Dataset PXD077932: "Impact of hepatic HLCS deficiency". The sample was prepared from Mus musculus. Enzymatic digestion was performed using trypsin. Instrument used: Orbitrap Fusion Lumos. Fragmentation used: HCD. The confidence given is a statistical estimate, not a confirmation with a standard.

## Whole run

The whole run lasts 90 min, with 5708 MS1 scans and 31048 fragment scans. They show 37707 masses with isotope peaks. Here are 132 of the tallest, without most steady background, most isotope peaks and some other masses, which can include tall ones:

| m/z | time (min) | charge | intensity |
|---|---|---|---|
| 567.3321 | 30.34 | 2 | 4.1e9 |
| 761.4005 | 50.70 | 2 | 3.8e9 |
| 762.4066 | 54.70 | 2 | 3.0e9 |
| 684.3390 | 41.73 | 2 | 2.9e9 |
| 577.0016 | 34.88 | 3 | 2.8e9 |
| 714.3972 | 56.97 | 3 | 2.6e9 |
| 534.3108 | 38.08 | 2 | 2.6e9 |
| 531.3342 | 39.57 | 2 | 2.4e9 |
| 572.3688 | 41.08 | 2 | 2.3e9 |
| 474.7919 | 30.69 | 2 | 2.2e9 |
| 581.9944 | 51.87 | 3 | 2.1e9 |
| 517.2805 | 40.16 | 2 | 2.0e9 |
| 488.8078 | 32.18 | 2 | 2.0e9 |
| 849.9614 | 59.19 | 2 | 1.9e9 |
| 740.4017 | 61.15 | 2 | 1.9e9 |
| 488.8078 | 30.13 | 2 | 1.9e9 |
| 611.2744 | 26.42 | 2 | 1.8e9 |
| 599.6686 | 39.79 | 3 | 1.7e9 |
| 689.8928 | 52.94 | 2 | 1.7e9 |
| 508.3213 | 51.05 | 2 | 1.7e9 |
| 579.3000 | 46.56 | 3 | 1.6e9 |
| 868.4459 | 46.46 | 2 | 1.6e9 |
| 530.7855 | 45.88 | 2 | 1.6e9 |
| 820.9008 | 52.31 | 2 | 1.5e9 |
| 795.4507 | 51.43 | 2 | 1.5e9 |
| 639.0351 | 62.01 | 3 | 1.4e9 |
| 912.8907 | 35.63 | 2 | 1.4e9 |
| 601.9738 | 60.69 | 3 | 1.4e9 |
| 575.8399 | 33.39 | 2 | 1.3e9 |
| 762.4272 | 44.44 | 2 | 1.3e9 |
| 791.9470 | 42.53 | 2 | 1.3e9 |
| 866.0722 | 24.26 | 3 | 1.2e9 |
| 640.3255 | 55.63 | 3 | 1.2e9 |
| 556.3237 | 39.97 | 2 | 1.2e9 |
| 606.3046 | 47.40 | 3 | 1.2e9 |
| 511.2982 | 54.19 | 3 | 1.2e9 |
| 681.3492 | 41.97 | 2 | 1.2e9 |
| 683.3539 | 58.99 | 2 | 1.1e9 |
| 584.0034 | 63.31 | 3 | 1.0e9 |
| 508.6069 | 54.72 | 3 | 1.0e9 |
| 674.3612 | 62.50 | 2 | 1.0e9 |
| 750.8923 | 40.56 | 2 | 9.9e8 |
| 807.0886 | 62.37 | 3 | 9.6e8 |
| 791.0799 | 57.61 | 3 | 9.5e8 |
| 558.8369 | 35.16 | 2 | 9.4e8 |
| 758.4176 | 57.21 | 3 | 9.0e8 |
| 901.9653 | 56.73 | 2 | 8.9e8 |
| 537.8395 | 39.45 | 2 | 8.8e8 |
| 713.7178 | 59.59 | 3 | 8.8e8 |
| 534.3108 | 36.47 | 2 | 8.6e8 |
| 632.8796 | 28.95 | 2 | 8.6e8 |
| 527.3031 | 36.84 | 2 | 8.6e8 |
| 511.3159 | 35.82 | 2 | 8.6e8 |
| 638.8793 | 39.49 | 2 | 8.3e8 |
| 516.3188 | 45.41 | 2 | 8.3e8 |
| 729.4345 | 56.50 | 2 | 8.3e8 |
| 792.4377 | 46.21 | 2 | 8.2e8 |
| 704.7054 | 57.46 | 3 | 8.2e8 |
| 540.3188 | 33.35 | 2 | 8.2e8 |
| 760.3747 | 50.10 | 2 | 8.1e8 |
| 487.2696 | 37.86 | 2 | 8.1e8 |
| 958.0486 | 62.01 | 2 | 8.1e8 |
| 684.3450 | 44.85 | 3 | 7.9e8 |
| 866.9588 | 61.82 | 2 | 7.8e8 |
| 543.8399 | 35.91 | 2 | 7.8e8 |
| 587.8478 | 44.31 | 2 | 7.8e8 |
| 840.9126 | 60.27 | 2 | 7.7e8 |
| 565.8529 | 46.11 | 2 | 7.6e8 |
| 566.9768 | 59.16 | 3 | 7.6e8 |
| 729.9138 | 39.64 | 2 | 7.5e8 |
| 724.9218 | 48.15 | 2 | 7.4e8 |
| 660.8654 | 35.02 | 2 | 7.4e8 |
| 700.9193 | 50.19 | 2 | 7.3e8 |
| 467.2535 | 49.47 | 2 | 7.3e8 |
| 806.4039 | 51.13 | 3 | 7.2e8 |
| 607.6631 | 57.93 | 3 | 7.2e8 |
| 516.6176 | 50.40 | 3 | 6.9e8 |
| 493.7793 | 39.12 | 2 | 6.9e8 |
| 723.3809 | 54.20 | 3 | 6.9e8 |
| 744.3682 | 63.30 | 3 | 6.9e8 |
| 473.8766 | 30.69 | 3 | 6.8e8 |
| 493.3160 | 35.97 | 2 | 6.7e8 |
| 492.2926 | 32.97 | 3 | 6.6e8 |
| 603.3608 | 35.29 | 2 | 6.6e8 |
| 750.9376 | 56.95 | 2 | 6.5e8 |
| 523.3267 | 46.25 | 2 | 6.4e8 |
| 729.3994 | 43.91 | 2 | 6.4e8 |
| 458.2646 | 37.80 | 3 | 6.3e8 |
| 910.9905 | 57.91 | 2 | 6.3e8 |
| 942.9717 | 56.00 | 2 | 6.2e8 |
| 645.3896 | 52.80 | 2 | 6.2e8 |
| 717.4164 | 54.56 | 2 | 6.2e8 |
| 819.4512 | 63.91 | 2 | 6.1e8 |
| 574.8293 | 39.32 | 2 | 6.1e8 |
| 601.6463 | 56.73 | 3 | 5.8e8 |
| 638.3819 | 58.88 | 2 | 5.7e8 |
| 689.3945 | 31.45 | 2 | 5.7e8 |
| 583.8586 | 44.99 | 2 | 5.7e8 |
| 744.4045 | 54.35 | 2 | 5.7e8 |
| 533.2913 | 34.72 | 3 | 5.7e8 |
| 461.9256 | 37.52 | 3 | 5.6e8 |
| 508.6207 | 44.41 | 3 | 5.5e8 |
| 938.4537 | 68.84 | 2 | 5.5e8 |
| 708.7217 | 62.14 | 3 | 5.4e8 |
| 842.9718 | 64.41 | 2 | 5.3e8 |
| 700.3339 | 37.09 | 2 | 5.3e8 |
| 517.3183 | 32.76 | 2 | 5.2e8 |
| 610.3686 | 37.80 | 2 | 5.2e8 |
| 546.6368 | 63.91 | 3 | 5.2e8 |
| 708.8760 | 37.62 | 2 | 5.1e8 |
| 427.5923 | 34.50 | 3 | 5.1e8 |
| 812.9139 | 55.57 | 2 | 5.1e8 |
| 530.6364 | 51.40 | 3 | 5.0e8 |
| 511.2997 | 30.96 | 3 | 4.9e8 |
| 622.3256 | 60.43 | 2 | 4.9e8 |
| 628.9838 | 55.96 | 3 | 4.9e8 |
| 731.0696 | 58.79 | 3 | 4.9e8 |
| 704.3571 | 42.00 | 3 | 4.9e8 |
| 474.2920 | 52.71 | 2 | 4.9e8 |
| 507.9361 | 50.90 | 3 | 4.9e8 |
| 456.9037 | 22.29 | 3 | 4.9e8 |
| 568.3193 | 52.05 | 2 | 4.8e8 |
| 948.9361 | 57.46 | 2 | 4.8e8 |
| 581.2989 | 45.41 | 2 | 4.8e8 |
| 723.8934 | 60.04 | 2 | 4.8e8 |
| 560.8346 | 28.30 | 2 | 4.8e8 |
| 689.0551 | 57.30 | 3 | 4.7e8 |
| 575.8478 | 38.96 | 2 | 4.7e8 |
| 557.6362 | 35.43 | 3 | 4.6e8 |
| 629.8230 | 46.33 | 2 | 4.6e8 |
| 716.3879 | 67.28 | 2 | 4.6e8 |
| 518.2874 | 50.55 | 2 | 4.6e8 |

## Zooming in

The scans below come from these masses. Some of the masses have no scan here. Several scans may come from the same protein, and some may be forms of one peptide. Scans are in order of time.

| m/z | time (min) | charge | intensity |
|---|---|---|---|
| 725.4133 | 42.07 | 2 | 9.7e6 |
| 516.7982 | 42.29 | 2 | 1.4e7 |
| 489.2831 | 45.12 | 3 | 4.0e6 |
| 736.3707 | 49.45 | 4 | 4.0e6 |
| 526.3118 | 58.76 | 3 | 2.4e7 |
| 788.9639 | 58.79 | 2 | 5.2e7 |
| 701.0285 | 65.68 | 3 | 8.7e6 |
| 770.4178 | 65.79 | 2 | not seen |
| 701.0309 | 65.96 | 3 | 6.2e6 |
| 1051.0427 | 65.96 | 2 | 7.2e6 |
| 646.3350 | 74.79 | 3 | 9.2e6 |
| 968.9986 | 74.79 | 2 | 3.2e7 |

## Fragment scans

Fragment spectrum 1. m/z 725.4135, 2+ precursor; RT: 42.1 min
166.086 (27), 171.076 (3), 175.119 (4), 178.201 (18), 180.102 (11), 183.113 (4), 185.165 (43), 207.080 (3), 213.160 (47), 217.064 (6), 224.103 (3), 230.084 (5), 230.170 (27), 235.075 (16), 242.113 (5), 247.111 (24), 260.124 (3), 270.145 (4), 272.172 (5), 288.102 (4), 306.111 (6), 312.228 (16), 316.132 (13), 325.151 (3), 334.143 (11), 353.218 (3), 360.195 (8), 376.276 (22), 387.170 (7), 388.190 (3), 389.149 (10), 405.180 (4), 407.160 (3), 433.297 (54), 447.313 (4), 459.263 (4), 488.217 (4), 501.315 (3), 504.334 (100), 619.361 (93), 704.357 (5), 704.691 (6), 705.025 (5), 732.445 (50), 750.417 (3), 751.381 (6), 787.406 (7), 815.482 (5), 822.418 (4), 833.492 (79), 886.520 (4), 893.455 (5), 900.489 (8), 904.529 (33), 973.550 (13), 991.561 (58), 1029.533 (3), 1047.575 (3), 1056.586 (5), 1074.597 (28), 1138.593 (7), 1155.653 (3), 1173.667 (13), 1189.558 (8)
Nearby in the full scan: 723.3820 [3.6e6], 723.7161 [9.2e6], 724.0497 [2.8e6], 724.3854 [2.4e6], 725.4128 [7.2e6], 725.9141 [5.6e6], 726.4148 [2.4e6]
Labelled peaks:
a2	185.17
internal M[Oxidation]S-CO	207.08
b2	213.16
internal M[Oxidation]S-H2O	217.06
cleaved tag	230.17
internal M[Oxidation]S	235.08
internal SAT-H2O	242.11
internal VM[Oxidation]	247.11
internal SAT	260.12
internal M[Oxidation]SA-H2O	288.10
internal M[Oxidation]SA	306.11
b3	312.23
internal VM[Oxidation]S-H2O	316.13
internal VM[Oxidation]S	334.14
internal IVM[Oxidation]	360.20
y1	376.28
internal VM[Oxidation]SA	405.18
internal M[Oxidation]SAT	407.16
y2	433.30
b4	459.26
y3	504.33
y4	619.36
y5	732.45
y6-H2O	815.48
y6	833.49
y7-H2O	886.52
y7	904.53
y8-H2O	973.55
y8	991.56
y9-CH4SO	1074.60
y9	1138.59
y10-CH4SO	1173.67
Rank 1: VIVM[Oxidation]SATLDAGK[TMT6plex]
Match probability: 99%
Protein: ATP-dependent RNA helicase DHX15 (Dhx15, O35286)

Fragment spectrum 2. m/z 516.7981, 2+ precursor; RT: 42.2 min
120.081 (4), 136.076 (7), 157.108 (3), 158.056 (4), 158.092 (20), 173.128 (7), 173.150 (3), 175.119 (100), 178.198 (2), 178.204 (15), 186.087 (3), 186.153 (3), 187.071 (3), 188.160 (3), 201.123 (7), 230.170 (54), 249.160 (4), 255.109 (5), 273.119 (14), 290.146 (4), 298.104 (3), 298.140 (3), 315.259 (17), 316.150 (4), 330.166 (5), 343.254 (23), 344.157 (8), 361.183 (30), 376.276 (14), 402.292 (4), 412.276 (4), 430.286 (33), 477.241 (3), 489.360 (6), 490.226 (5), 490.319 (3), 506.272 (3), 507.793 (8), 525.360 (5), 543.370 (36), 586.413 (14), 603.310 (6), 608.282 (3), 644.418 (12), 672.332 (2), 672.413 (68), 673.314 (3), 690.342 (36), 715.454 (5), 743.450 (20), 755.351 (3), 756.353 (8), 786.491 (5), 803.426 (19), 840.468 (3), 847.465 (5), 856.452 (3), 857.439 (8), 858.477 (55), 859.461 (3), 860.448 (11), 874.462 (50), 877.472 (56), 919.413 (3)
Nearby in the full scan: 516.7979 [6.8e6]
Labelled peaks:
y1-H2O	157.11
y1-NH3	158.09
internal SL-CO	173.13
y1	175.12
internal AD	187.07
internal SL	201.12
cleaved tag	230.17
y2-NH3	273.12
y2	290.15
a1	315.26
internal SLE	330.17
b1	343.25
y3-NH3	344.16
y3	361.18
a2	402.29
b2-H2O	412.28
b2	430.29
y4	490.23
precursor-H2O 2+	507.79
b3-H2O	525.36
b3	543.37
y5	603.31
a4	644.42
y6-H2O	672.33
b4	672.41
y6-NH3	673.31
y6	690.34
a5	715.45
b5	743.45
b6-H2O	840.47
b6	858.48
Rank 1: [TMT6plex]-LSLEADR
Match probability: 99%
Protein: FAS-associated factor 1 (Faf1, P54731)

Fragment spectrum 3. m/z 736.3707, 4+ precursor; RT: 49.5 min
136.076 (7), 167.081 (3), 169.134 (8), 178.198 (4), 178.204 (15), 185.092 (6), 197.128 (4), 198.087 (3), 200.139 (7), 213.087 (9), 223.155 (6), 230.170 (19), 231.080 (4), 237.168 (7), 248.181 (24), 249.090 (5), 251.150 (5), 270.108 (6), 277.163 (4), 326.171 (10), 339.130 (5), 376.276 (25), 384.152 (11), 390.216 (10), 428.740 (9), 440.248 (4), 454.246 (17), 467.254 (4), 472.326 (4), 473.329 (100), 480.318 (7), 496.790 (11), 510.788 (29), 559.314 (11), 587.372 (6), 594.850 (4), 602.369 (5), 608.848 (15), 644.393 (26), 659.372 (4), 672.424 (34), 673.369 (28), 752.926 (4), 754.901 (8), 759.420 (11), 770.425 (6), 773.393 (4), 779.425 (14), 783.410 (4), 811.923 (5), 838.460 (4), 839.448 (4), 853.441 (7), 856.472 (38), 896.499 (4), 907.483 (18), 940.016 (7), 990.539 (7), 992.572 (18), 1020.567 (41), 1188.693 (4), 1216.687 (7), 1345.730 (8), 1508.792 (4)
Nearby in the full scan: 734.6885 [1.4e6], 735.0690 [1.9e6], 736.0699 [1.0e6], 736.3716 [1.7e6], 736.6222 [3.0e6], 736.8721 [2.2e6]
Labelled peaks:
immonium Y	136.08
internal SP-H2O	167.08
internal PV-CO	169.13
internal SP	185.09
internal PV	197.13
internal PD	213.09
cleaved tag	230.17
internal TM[Oxidation]-H2O	231.08
y2 2+	237.17
internal TM[Oxidation]	249.09
internal PDG	270.11
internal PVE	326.17
y1	376.28
internal PDGN	384.15
b5 2+	390.22
y6 2+	428.74
b6 2+	454.25
y2	473.33
b2	480.32
b7 2+	510.79
b8 2+	559.31
y3	587.37
b9 2+	608.85
y4	644.39
b10 2+	673.37
b11 2+	754.90
y5	759.42
b5	779.43
b12 2+	783.41
b13 2+	811.92
y6-H2O	838.46
y6-NH3	839.45
b14-H2O 2+	853.44
y6	856.47
b6	907.48
a7	992.57
b7	1020.57
a9	1188.69
b9	1216.69
b10	1345.73
b11	1508.79
Rank 1: [TMT6plex]-HISPDQLPVEYGGTM[Oxidation]TDPDGNPK[TMT6plex]
Match probability: 99%
Protein: SEC14-like protein 2 (Sec14l2, Q99J08)

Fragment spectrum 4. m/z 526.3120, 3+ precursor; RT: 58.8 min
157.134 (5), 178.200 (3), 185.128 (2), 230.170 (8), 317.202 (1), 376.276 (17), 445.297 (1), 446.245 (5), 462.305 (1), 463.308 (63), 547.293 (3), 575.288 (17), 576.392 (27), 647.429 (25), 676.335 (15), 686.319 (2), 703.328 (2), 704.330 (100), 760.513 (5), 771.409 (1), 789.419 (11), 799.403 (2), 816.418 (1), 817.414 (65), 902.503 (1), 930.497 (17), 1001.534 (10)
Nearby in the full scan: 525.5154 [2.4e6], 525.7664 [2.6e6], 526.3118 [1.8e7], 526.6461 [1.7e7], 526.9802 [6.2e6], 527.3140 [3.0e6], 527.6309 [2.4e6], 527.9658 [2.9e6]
Labelled peaks:
internal LA-CO	157.13
internal LA	185.13
cleaved tag	230.17
b1	317.20
y1	376.28
y2-H2O	445.30
b2	446.25
y2	463.31
a3	547.29
b3	575.29
y3	576.39
y4	647.43
a4	676.34
b4-H2O	686.32
b4	704.33
y5	760.51
a5	789.42
b5-H2O	799.40
b5	817.41
a6	902.50
b6	930.50
b7	1001.53
Rank 1: [TMT6plex]-SEEEILAISK[TMT6plex]
Match probability: 99%
Protein: Carboxylic ester hydrolase (Ces2g, E9PV38)

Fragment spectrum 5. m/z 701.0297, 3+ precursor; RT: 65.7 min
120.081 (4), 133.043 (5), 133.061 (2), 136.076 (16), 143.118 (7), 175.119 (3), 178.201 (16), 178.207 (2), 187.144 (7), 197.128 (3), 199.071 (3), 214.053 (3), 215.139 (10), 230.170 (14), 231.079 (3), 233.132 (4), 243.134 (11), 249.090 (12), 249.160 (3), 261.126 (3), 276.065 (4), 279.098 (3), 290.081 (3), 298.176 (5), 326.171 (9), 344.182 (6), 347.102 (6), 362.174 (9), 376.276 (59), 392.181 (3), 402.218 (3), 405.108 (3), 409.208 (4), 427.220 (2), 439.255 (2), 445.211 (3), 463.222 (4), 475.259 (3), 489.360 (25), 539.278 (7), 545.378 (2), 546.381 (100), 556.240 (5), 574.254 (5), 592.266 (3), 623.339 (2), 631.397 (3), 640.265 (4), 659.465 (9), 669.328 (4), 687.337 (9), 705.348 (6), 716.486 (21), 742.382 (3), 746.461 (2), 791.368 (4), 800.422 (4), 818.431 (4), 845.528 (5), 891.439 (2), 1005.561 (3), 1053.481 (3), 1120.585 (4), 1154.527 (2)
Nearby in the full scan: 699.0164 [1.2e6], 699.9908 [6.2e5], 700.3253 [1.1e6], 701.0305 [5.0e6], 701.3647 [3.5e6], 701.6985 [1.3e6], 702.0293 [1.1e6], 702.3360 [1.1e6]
Labelled peaks:
immonium C(cam)	133.04
immonium Y	136.08
a2	215.14
cleaved tag	230.17
internal TM[Oxidation]-H2O	231.08
internal M[Oxidation]I-CO	233.13
b2	243.13
internal TM[Oxidation]	249.09
internal M[Oxidation]I	261.13
internal DC[Carbamidomethyl]	276.07
internal YD	279.10
internal C[Carbamidomethyl]E	290.08
b3-H2O	326.17
b3	344.18
internal C[Carbamidomethyl]EG	347.10
internal ITM[Oxidation]	362.17
y1	376.28
internal IYD	392.18
internal DC[Carbamidomethyl]E	405.11
b4-H2O	439.26
internal TITM[Oxidation]	463.22
internal ITM[Oxidation]I	475.26
y2	489.36
y3	546.38
y4	659.47
b6-H2O	687.34
b6	705.35
y5	716.49
b7-H2O	800.42
b7	818.43
y6	845.53
y7	1005.56
y8	1120.59
Rank 1: IETITM[Oxidation]IYDC[Carbamidomethyl]EGLGLK[TMT6plex]
Match probability: 99%
Protein: SEC14-like protein 2 (Sec14l2, Q99J08)

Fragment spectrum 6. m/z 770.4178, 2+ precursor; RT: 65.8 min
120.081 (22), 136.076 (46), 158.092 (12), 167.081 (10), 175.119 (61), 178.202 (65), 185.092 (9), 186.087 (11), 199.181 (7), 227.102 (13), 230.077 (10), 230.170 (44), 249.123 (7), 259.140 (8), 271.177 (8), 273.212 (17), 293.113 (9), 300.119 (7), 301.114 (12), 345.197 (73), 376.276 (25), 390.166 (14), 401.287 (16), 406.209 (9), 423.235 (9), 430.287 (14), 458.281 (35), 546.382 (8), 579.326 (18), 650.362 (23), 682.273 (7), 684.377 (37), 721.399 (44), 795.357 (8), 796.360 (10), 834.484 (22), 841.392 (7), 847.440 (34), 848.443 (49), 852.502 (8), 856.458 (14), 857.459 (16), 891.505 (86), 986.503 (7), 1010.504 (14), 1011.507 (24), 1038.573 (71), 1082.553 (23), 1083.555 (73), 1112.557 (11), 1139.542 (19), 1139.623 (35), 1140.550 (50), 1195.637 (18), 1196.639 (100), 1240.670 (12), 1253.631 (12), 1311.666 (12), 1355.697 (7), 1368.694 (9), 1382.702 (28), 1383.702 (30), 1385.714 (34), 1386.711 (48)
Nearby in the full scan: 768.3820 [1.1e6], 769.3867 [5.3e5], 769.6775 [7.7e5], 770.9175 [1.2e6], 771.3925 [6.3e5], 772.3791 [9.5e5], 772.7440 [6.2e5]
Labelled peaks:
immonium Y	136.08
y1-NH3	158.09
y1	175.12
cleaved tag	230.17
y2-NH3	271.18
b1	345.20
internal PEY	390.17
y3	401.29
a2	430.29
b2	458.28
internal PEYYE	682.27
b4	684.38
internal PEYYEL	795.36
b5	847.44
y6	856.46
b6	1010.50
y8	1082.55
b7	1139.54
y9	1195.64
Rank 1: [TMT6plex]-DLPEYYELIR
Match probability: 99%
Protein: SWI/SNF-related matrix-associated actin-dependent regulator of chromatin subfamily A member 2 (Smarca2, Q6DIC0)

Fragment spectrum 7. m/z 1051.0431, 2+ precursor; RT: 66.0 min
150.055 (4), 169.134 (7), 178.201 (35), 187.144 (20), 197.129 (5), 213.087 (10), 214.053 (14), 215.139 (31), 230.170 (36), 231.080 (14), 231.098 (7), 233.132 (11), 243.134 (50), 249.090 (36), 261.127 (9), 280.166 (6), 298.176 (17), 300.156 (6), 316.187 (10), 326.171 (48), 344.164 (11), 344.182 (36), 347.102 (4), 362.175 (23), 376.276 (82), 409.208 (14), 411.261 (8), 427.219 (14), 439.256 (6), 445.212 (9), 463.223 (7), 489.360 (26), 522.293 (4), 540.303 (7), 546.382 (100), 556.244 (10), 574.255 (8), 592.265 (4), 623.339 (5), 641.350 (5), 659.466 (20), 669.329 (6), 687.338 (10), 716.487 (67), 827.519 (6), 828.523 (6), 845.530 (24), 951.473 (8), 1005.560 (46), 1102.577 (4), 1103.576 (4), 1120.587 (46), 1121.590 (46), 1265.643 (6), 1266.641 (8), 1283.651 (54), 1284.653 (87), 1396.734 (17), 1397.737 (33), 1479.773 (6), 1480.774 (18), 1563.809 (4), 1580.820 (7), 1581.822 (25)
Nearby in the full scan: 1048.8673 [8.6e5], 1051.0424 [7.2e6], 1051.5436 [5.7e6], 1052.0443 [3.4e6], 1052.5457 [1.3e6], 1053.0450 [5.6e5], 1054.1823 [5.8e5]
Same neutral mass as scan 5, in a different charge state and at about the same time. Shared peaks include that scan's y1, y2, y3, y4, y5, y6, y7 and y8.
Labelled peaks:
internal ET-H2O	213.09
a2	215.14
cleaved tag	230.17
internal TM[Oxidation]-H2O	231.08
internal ET	231.10
internal M[Oxidation]I-CO	233.13
b2	243.13
internal TM[Oxidation]	249.09
internal M[Oxidation]I	261.13
internal EGL	300.16
a3	316.19
b3-H2O	326.17
internal ITM[Oxidation]-H2O	344.16
b3	344.18
internal C[Carbamidomethyl]EG	347.10
internal ITM[Oxidation]	362.18
y1	376.28
b4-H2O	439.26
internal TITM[Oxidation]	463.22
y2	489.36
b5-H2O	540.30
y3	546.38
b6-CH4SO	641.35
y4	659.47
b6-H2O	687.34
y5	716.49
y6-H2O	827.52
y6-H2O isotope	828.52
y6	845.53
y7	1005.56
y8-H2O	1102.58
y8-H2O isotope	1103.58
y8	1120.59
y8 isotope	1121.59
y9-H2O	1265.64
y9-H2O isotope	1266.64
y9	1283.65
y10	1396.73
y11-CH4SO	1479.77
y12-CH4SO	1580.82
Rank 1: IETITM[Oxidation]IYDC[Carbamidomethyl]EGLGLK[TMT6plex]
Match probability: 99%
Protein: SEC14-like protein 2 (Sec14l2, Q99J08)

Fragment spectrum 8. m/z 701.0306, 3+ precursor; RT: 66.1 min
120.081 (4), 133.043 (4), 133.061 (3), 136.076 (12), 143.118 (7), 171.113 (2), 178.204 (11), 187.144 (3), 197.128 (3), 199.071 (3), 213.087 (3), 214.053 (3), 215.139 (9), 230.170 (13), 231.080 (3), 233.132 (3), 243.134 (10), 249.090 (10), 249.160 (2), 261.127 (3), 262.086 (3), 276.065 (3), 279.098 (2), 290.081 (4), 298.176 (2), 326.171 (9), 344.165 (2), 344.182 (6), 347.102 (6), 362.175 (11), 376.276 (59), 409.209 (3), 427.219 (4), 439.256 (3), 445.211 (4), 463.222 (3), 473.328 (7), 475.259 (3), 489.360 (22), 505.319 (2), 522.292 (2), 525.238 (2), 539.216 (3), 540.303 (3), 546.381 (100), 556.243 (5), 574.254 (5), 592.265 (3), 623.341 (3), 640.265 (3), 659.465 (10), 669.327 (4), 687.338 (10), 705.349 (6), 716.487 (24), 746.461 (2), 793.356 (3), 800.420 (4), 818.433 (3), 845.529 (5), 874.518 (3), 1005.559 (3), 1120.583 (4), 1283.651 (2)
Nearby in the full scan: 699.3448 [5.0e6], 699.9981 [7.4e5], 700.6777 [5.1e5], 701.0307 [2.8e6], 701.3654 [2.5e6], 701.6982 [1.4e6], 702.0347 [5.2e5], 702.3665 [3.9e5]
The same neutral mass as scan 7, in a different charge state and at about the same time. Recurring here: scan 7's y2, y3, y4, y5, y6, y7, y8 and y9.
Labelled peaks:
immonium C(cam)	133.04
immonium Y	136.08
internal GL-CO	143.12
internal GL	171.11
a2	215.14
cleaved tag	230.17
internal TM[Oxidation]-H2O	231.08
internal M[Oxidation]I-CO	233.13
b2	243.13
internal TM[Oxidation]	249.09
internal M[Oxidation]I	261.13
internal C[Carbamidomethyl]E-CO	262.09
internal DC[Carbamidomethyl]	276.07
internal YD	279.10
internal C[Carbamidomethyl]E	290.08
b3-H2O	326.17
internal ITM[Oxidation]-H2O	344.17
b3	344.18
internal C[Carbamidomethyl]EG	347.10
internal ITM[Oxidation]	362.18
y1	376.28
b4-H2O	439.26
internal TITM[Oxidation]	463.22
internal ITM[Oxidation]I	475.26
y2	489.36
internal TM[Oxidation]IY	525.24
internal M[Oxidation]IYD	539.22
b5-H2O	540.30
y3	546.38
y4	659.47
b6-H2O	687.34
b6	705.35
y5	716.49
b7-H2O	800.42
b7	818.43
y6	845.53
y7	1005.56
y8	1120.58
y9	1283.65
Rank 1: IETITM[Oxidation]IYDC[Carbamidomethyl]EGLGLK[TMT6plex]
Match probability: 99%
Protein: SEC14-like protein 2 (Sec14l2, Q99J08)

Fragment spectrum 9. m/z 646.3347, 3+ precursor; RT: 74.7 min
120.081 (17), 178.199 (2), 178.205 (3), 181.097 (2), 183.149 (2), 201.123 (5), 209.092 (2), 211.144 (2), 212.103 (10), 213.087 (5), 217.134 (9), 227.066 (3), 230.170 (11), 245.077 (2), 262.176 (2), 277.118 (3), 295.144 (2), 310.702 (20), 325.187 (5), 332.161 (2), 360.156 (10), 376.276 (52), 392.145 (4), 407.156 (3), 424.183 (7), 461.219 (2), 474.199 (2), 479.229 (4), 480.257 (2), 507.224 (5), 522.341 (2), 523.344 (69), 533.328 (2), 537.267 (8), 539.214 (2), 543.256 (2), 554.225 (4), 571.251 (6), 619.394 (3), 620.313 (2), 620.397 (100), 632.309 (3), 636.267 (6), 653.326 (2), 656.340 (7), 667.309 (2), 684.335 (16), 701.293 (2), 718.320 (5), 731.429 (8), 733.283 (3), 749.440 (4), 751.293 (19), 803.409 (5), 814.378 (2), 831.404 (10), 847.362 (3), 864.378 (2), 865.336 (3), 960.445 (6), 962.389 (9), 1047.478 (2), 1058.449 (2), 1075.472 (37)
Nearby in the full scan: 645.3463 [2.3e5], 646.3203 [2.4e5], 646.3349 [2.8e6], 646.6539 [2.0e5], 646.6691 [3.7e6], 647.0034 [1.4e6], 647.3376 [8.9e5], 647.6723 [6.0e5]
Labelled peaks:
immonium F	120.08
a2	183.15
b2	211.14
internal PN	212.10
internal PD	213.09
internal ED-H2O	227.07
cleaved tag	230.17
internal ED	245.08
y2 2+	262.18
internal FE	277.12
internal FF	295.14
y3 2+	310.70
b3	325.19
internal PDF	360.16
y1	376.28
internal FED	392.15
internal FFE	424.18
internal NPDF	474.20
internal PDFF	507.22
y2	523.34
b5	537.27
internal DFFE	539.21
internal PNPDF	571.25
y3	620.40
internal PDFFE	636.27
a6	656.34
b6-NH3	667.31
b6	684.34
internal PNPDFF	718.32
y4-H2O	731.43
y4	749.44
internal PDFFED	751.29
a7	803.41
b7-NH3	814.38
b7	831.40
b8	960.45
a9	1047.48
b9-NH3	1058.45
b9	1075.47
Rank 1: IPNPDFFEDLEPFK[TMT6plex]
Match probability: 99%
Protein: Calnexin (Canx, P35564)

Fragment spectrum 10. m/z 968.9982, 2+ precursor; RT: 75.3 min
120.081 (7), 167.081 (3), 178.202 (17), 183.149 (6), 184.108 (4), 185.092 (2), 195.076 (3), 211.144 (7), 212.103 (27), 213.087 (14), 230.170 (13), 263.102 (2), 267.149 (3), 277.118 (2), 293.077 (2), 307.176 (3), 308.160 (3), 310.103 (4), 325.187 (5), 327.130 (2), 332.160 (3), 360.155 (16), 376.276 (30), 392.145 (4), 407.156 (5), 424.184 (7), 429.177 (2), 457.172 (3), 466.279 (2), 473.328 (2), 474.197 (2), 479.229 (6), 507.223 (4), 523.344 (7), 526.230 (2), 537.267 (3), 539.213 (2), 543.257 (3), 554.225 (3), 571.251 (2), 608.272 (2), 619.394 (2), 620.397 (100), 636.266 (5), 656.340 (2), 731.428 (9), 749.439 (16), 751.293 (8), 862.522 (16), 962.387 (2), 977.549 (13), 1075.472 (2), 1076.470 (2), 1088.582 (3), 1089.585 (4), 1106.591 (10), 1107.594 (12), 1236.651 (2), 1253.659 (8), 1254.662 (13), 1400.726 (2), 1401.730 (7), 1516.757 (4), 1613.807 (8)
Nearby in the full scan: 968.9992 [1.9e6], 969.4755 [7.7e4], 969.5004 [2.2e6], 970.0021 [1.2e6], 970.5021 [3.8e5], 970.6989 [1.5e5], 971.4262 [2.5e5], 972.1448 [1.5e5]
Same neutral mass as scan 9, at another charge. Shared peaks include that scan's b2, b3, b5, b9, y1, y2, y3 and y4.
Labelled peaks:
immonium F	120.08
a2	183.15
internal PN-CO	184.11
internal PD-CO	185.09
b2	211.14
internal PN	212.10
internal PD	213.09
cleaved tag	230.17
internal DF	263.10
internal FE	277.12
b3-H2O	307.18
b3-NH3	308.16
b3	325.19
internal NPD	327.13
internal PDF	360.16
y1	376.28
internal FED	392.15
internal FFE	424.18
internal NPDF	474.20
internal PDFF	507.22
y2	523.34
b5	537.27
internal DFFE	539.21
internal PNPDF	571.25
y3	620.40
internal PDFFE	636.27
y4-H2O	731.43
y4	749.44
internal PDFFED	751.29
y5	862.52
y6	977.55
b9	1075.47
b9 isotope	1076.47
y7-H2O	1088.58
y7	1106.59
y7 isotope	1107.59
y8	1253.66
y9	1400.73
Rank 1: IPNPDFFEDLEPFK[TMT6plex]
Match probability: 99%
Protein: Calnexin (Canx, P35564)

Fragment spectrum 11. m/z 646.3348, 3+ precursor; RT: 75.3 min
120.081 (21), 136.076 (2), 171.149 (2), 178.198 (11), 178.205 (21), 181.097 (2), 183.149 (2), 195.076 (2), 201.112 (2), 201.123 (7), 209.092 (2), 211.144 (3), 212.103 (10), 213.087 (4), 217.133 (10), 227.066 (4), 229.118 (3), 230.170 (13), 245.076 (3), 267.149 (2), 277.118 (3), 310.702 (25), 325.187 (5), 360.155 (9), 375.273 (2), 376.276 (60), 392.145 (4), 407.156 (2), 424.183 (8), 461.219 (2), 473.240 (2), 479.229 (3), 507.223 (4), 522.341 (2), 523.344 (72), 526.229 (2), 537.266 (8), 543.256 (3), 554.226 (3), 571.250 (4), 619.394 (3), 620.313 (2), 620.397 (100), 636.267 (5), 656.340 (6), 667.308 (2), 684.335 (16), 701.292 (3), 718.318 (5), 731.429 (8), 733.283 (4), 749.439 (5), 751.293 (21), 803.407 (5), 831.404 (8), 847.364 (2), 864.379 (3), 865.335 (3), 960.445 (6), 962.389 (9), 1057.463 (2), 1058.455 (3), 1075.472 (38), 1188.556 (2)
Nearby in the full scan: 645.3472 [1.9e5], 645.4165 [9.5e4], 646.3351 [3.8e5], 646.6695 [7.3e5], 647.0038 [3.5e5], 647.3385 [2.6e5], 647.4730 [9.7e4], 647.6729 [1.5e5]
The same precursor as scan 9. Shared peaks include scan 9's b7, b8, b9, y1, y2, y3, y3 2+ and y4.
Labelled peaks:
immonium F	120.08
a2	183.15
internal DL-CO	201.12
b2	211.14
internal PN	212.10
internal PD	213.09
internal ED-H2O	227.07
internal DL	229.12
cleaved tag	230.17
internal ED	245.08
internal FE	277.12
y3 2+	310.70
b3	325.19
internal PDF	360.16
y1	376.28
internal FED	392.15
internal FFE	424.18
internal PDFF	507.22
y2	523.34
b5	537.27
internal PNPDF	571.25
y3	620.40
internal PDFFE	636.27
a6	656.34
b6-NH3	667.31
b6	684.34
internal PNPDFF	718.32
y4-H2O	731.43
y4	749.44
internal PDFFED	751.29
a7	803.41
b7	831.40
b8	960.45
b9-H2O	1057.46
b9-NH3	1058.46
b9	1075.47
b10	1188.56
Rank 1: IPNPDFFEDLEPFK[TMT6plex]
Match probability: 99%
Protein: Calnexin (Canx, P35564)

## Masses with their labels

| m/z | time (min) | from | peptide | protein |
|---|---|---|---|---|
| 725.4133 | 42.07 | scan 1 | VIVM[Oxidation]SATLDAGK[TMT6plex] | Dhx15 |
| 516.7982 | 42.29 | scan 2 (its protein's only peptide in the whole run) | [TMT6plex]-LSLEADR | Faf1 (rests on one peptide) |
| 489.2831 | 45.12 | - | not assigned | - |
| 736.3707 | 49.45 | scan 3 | [TMT6plex]-HISPDQLPVEYGGTM[Oxidation]TDPDGNPK[TMT6plex] | Sec14l2 |
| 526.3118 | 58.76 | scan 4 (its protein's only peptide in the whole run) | [TMT6plex]-SEEEILAISK[TMT6plex] | Ces2g (rests on one peptide) |
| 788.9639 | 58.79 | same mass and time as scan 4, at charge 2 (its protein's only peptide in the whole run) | [TMT6plex]-SEEEILAISK[TMT6plex] | Ces2g (rests on one peptide) |
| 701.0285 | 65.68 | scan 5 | IETITM[Oxidation]IYDC[Carbamidomethyl]EGLGLK[TMT6plex] | Sec14l2 |
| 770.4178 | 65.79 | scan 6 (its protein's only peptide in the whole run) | [TMT6plex]-DLPEYYELIR | Smarca2 (rests on one peptide) |
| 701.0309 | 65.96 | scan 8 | IETITM[Oxidation]IYDC[Carbamidomethyl]EGLGLK[TMT6plex] | Sec14l2 |
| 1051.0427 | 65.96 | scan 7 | IETITM[Oxidation]IYDC[Carbamidomethyl]EGLGLK[TMT6plex] | Sec14l2 |
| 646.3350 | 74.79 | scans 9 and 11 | IPNPDFFEDLEPFK[TMT6plex] | Canx |
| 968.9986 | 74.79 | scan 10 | IPNPDFFEDLEPFK[TMT6plex] | Canx |

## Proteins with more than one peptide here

- Scans 3, 5, 7 and 8: 2 peptides of SEC14-like protein 2 (Sec14l2, Q99J08). These scans cover residues 146-161 and 231-253 of its 403 residues.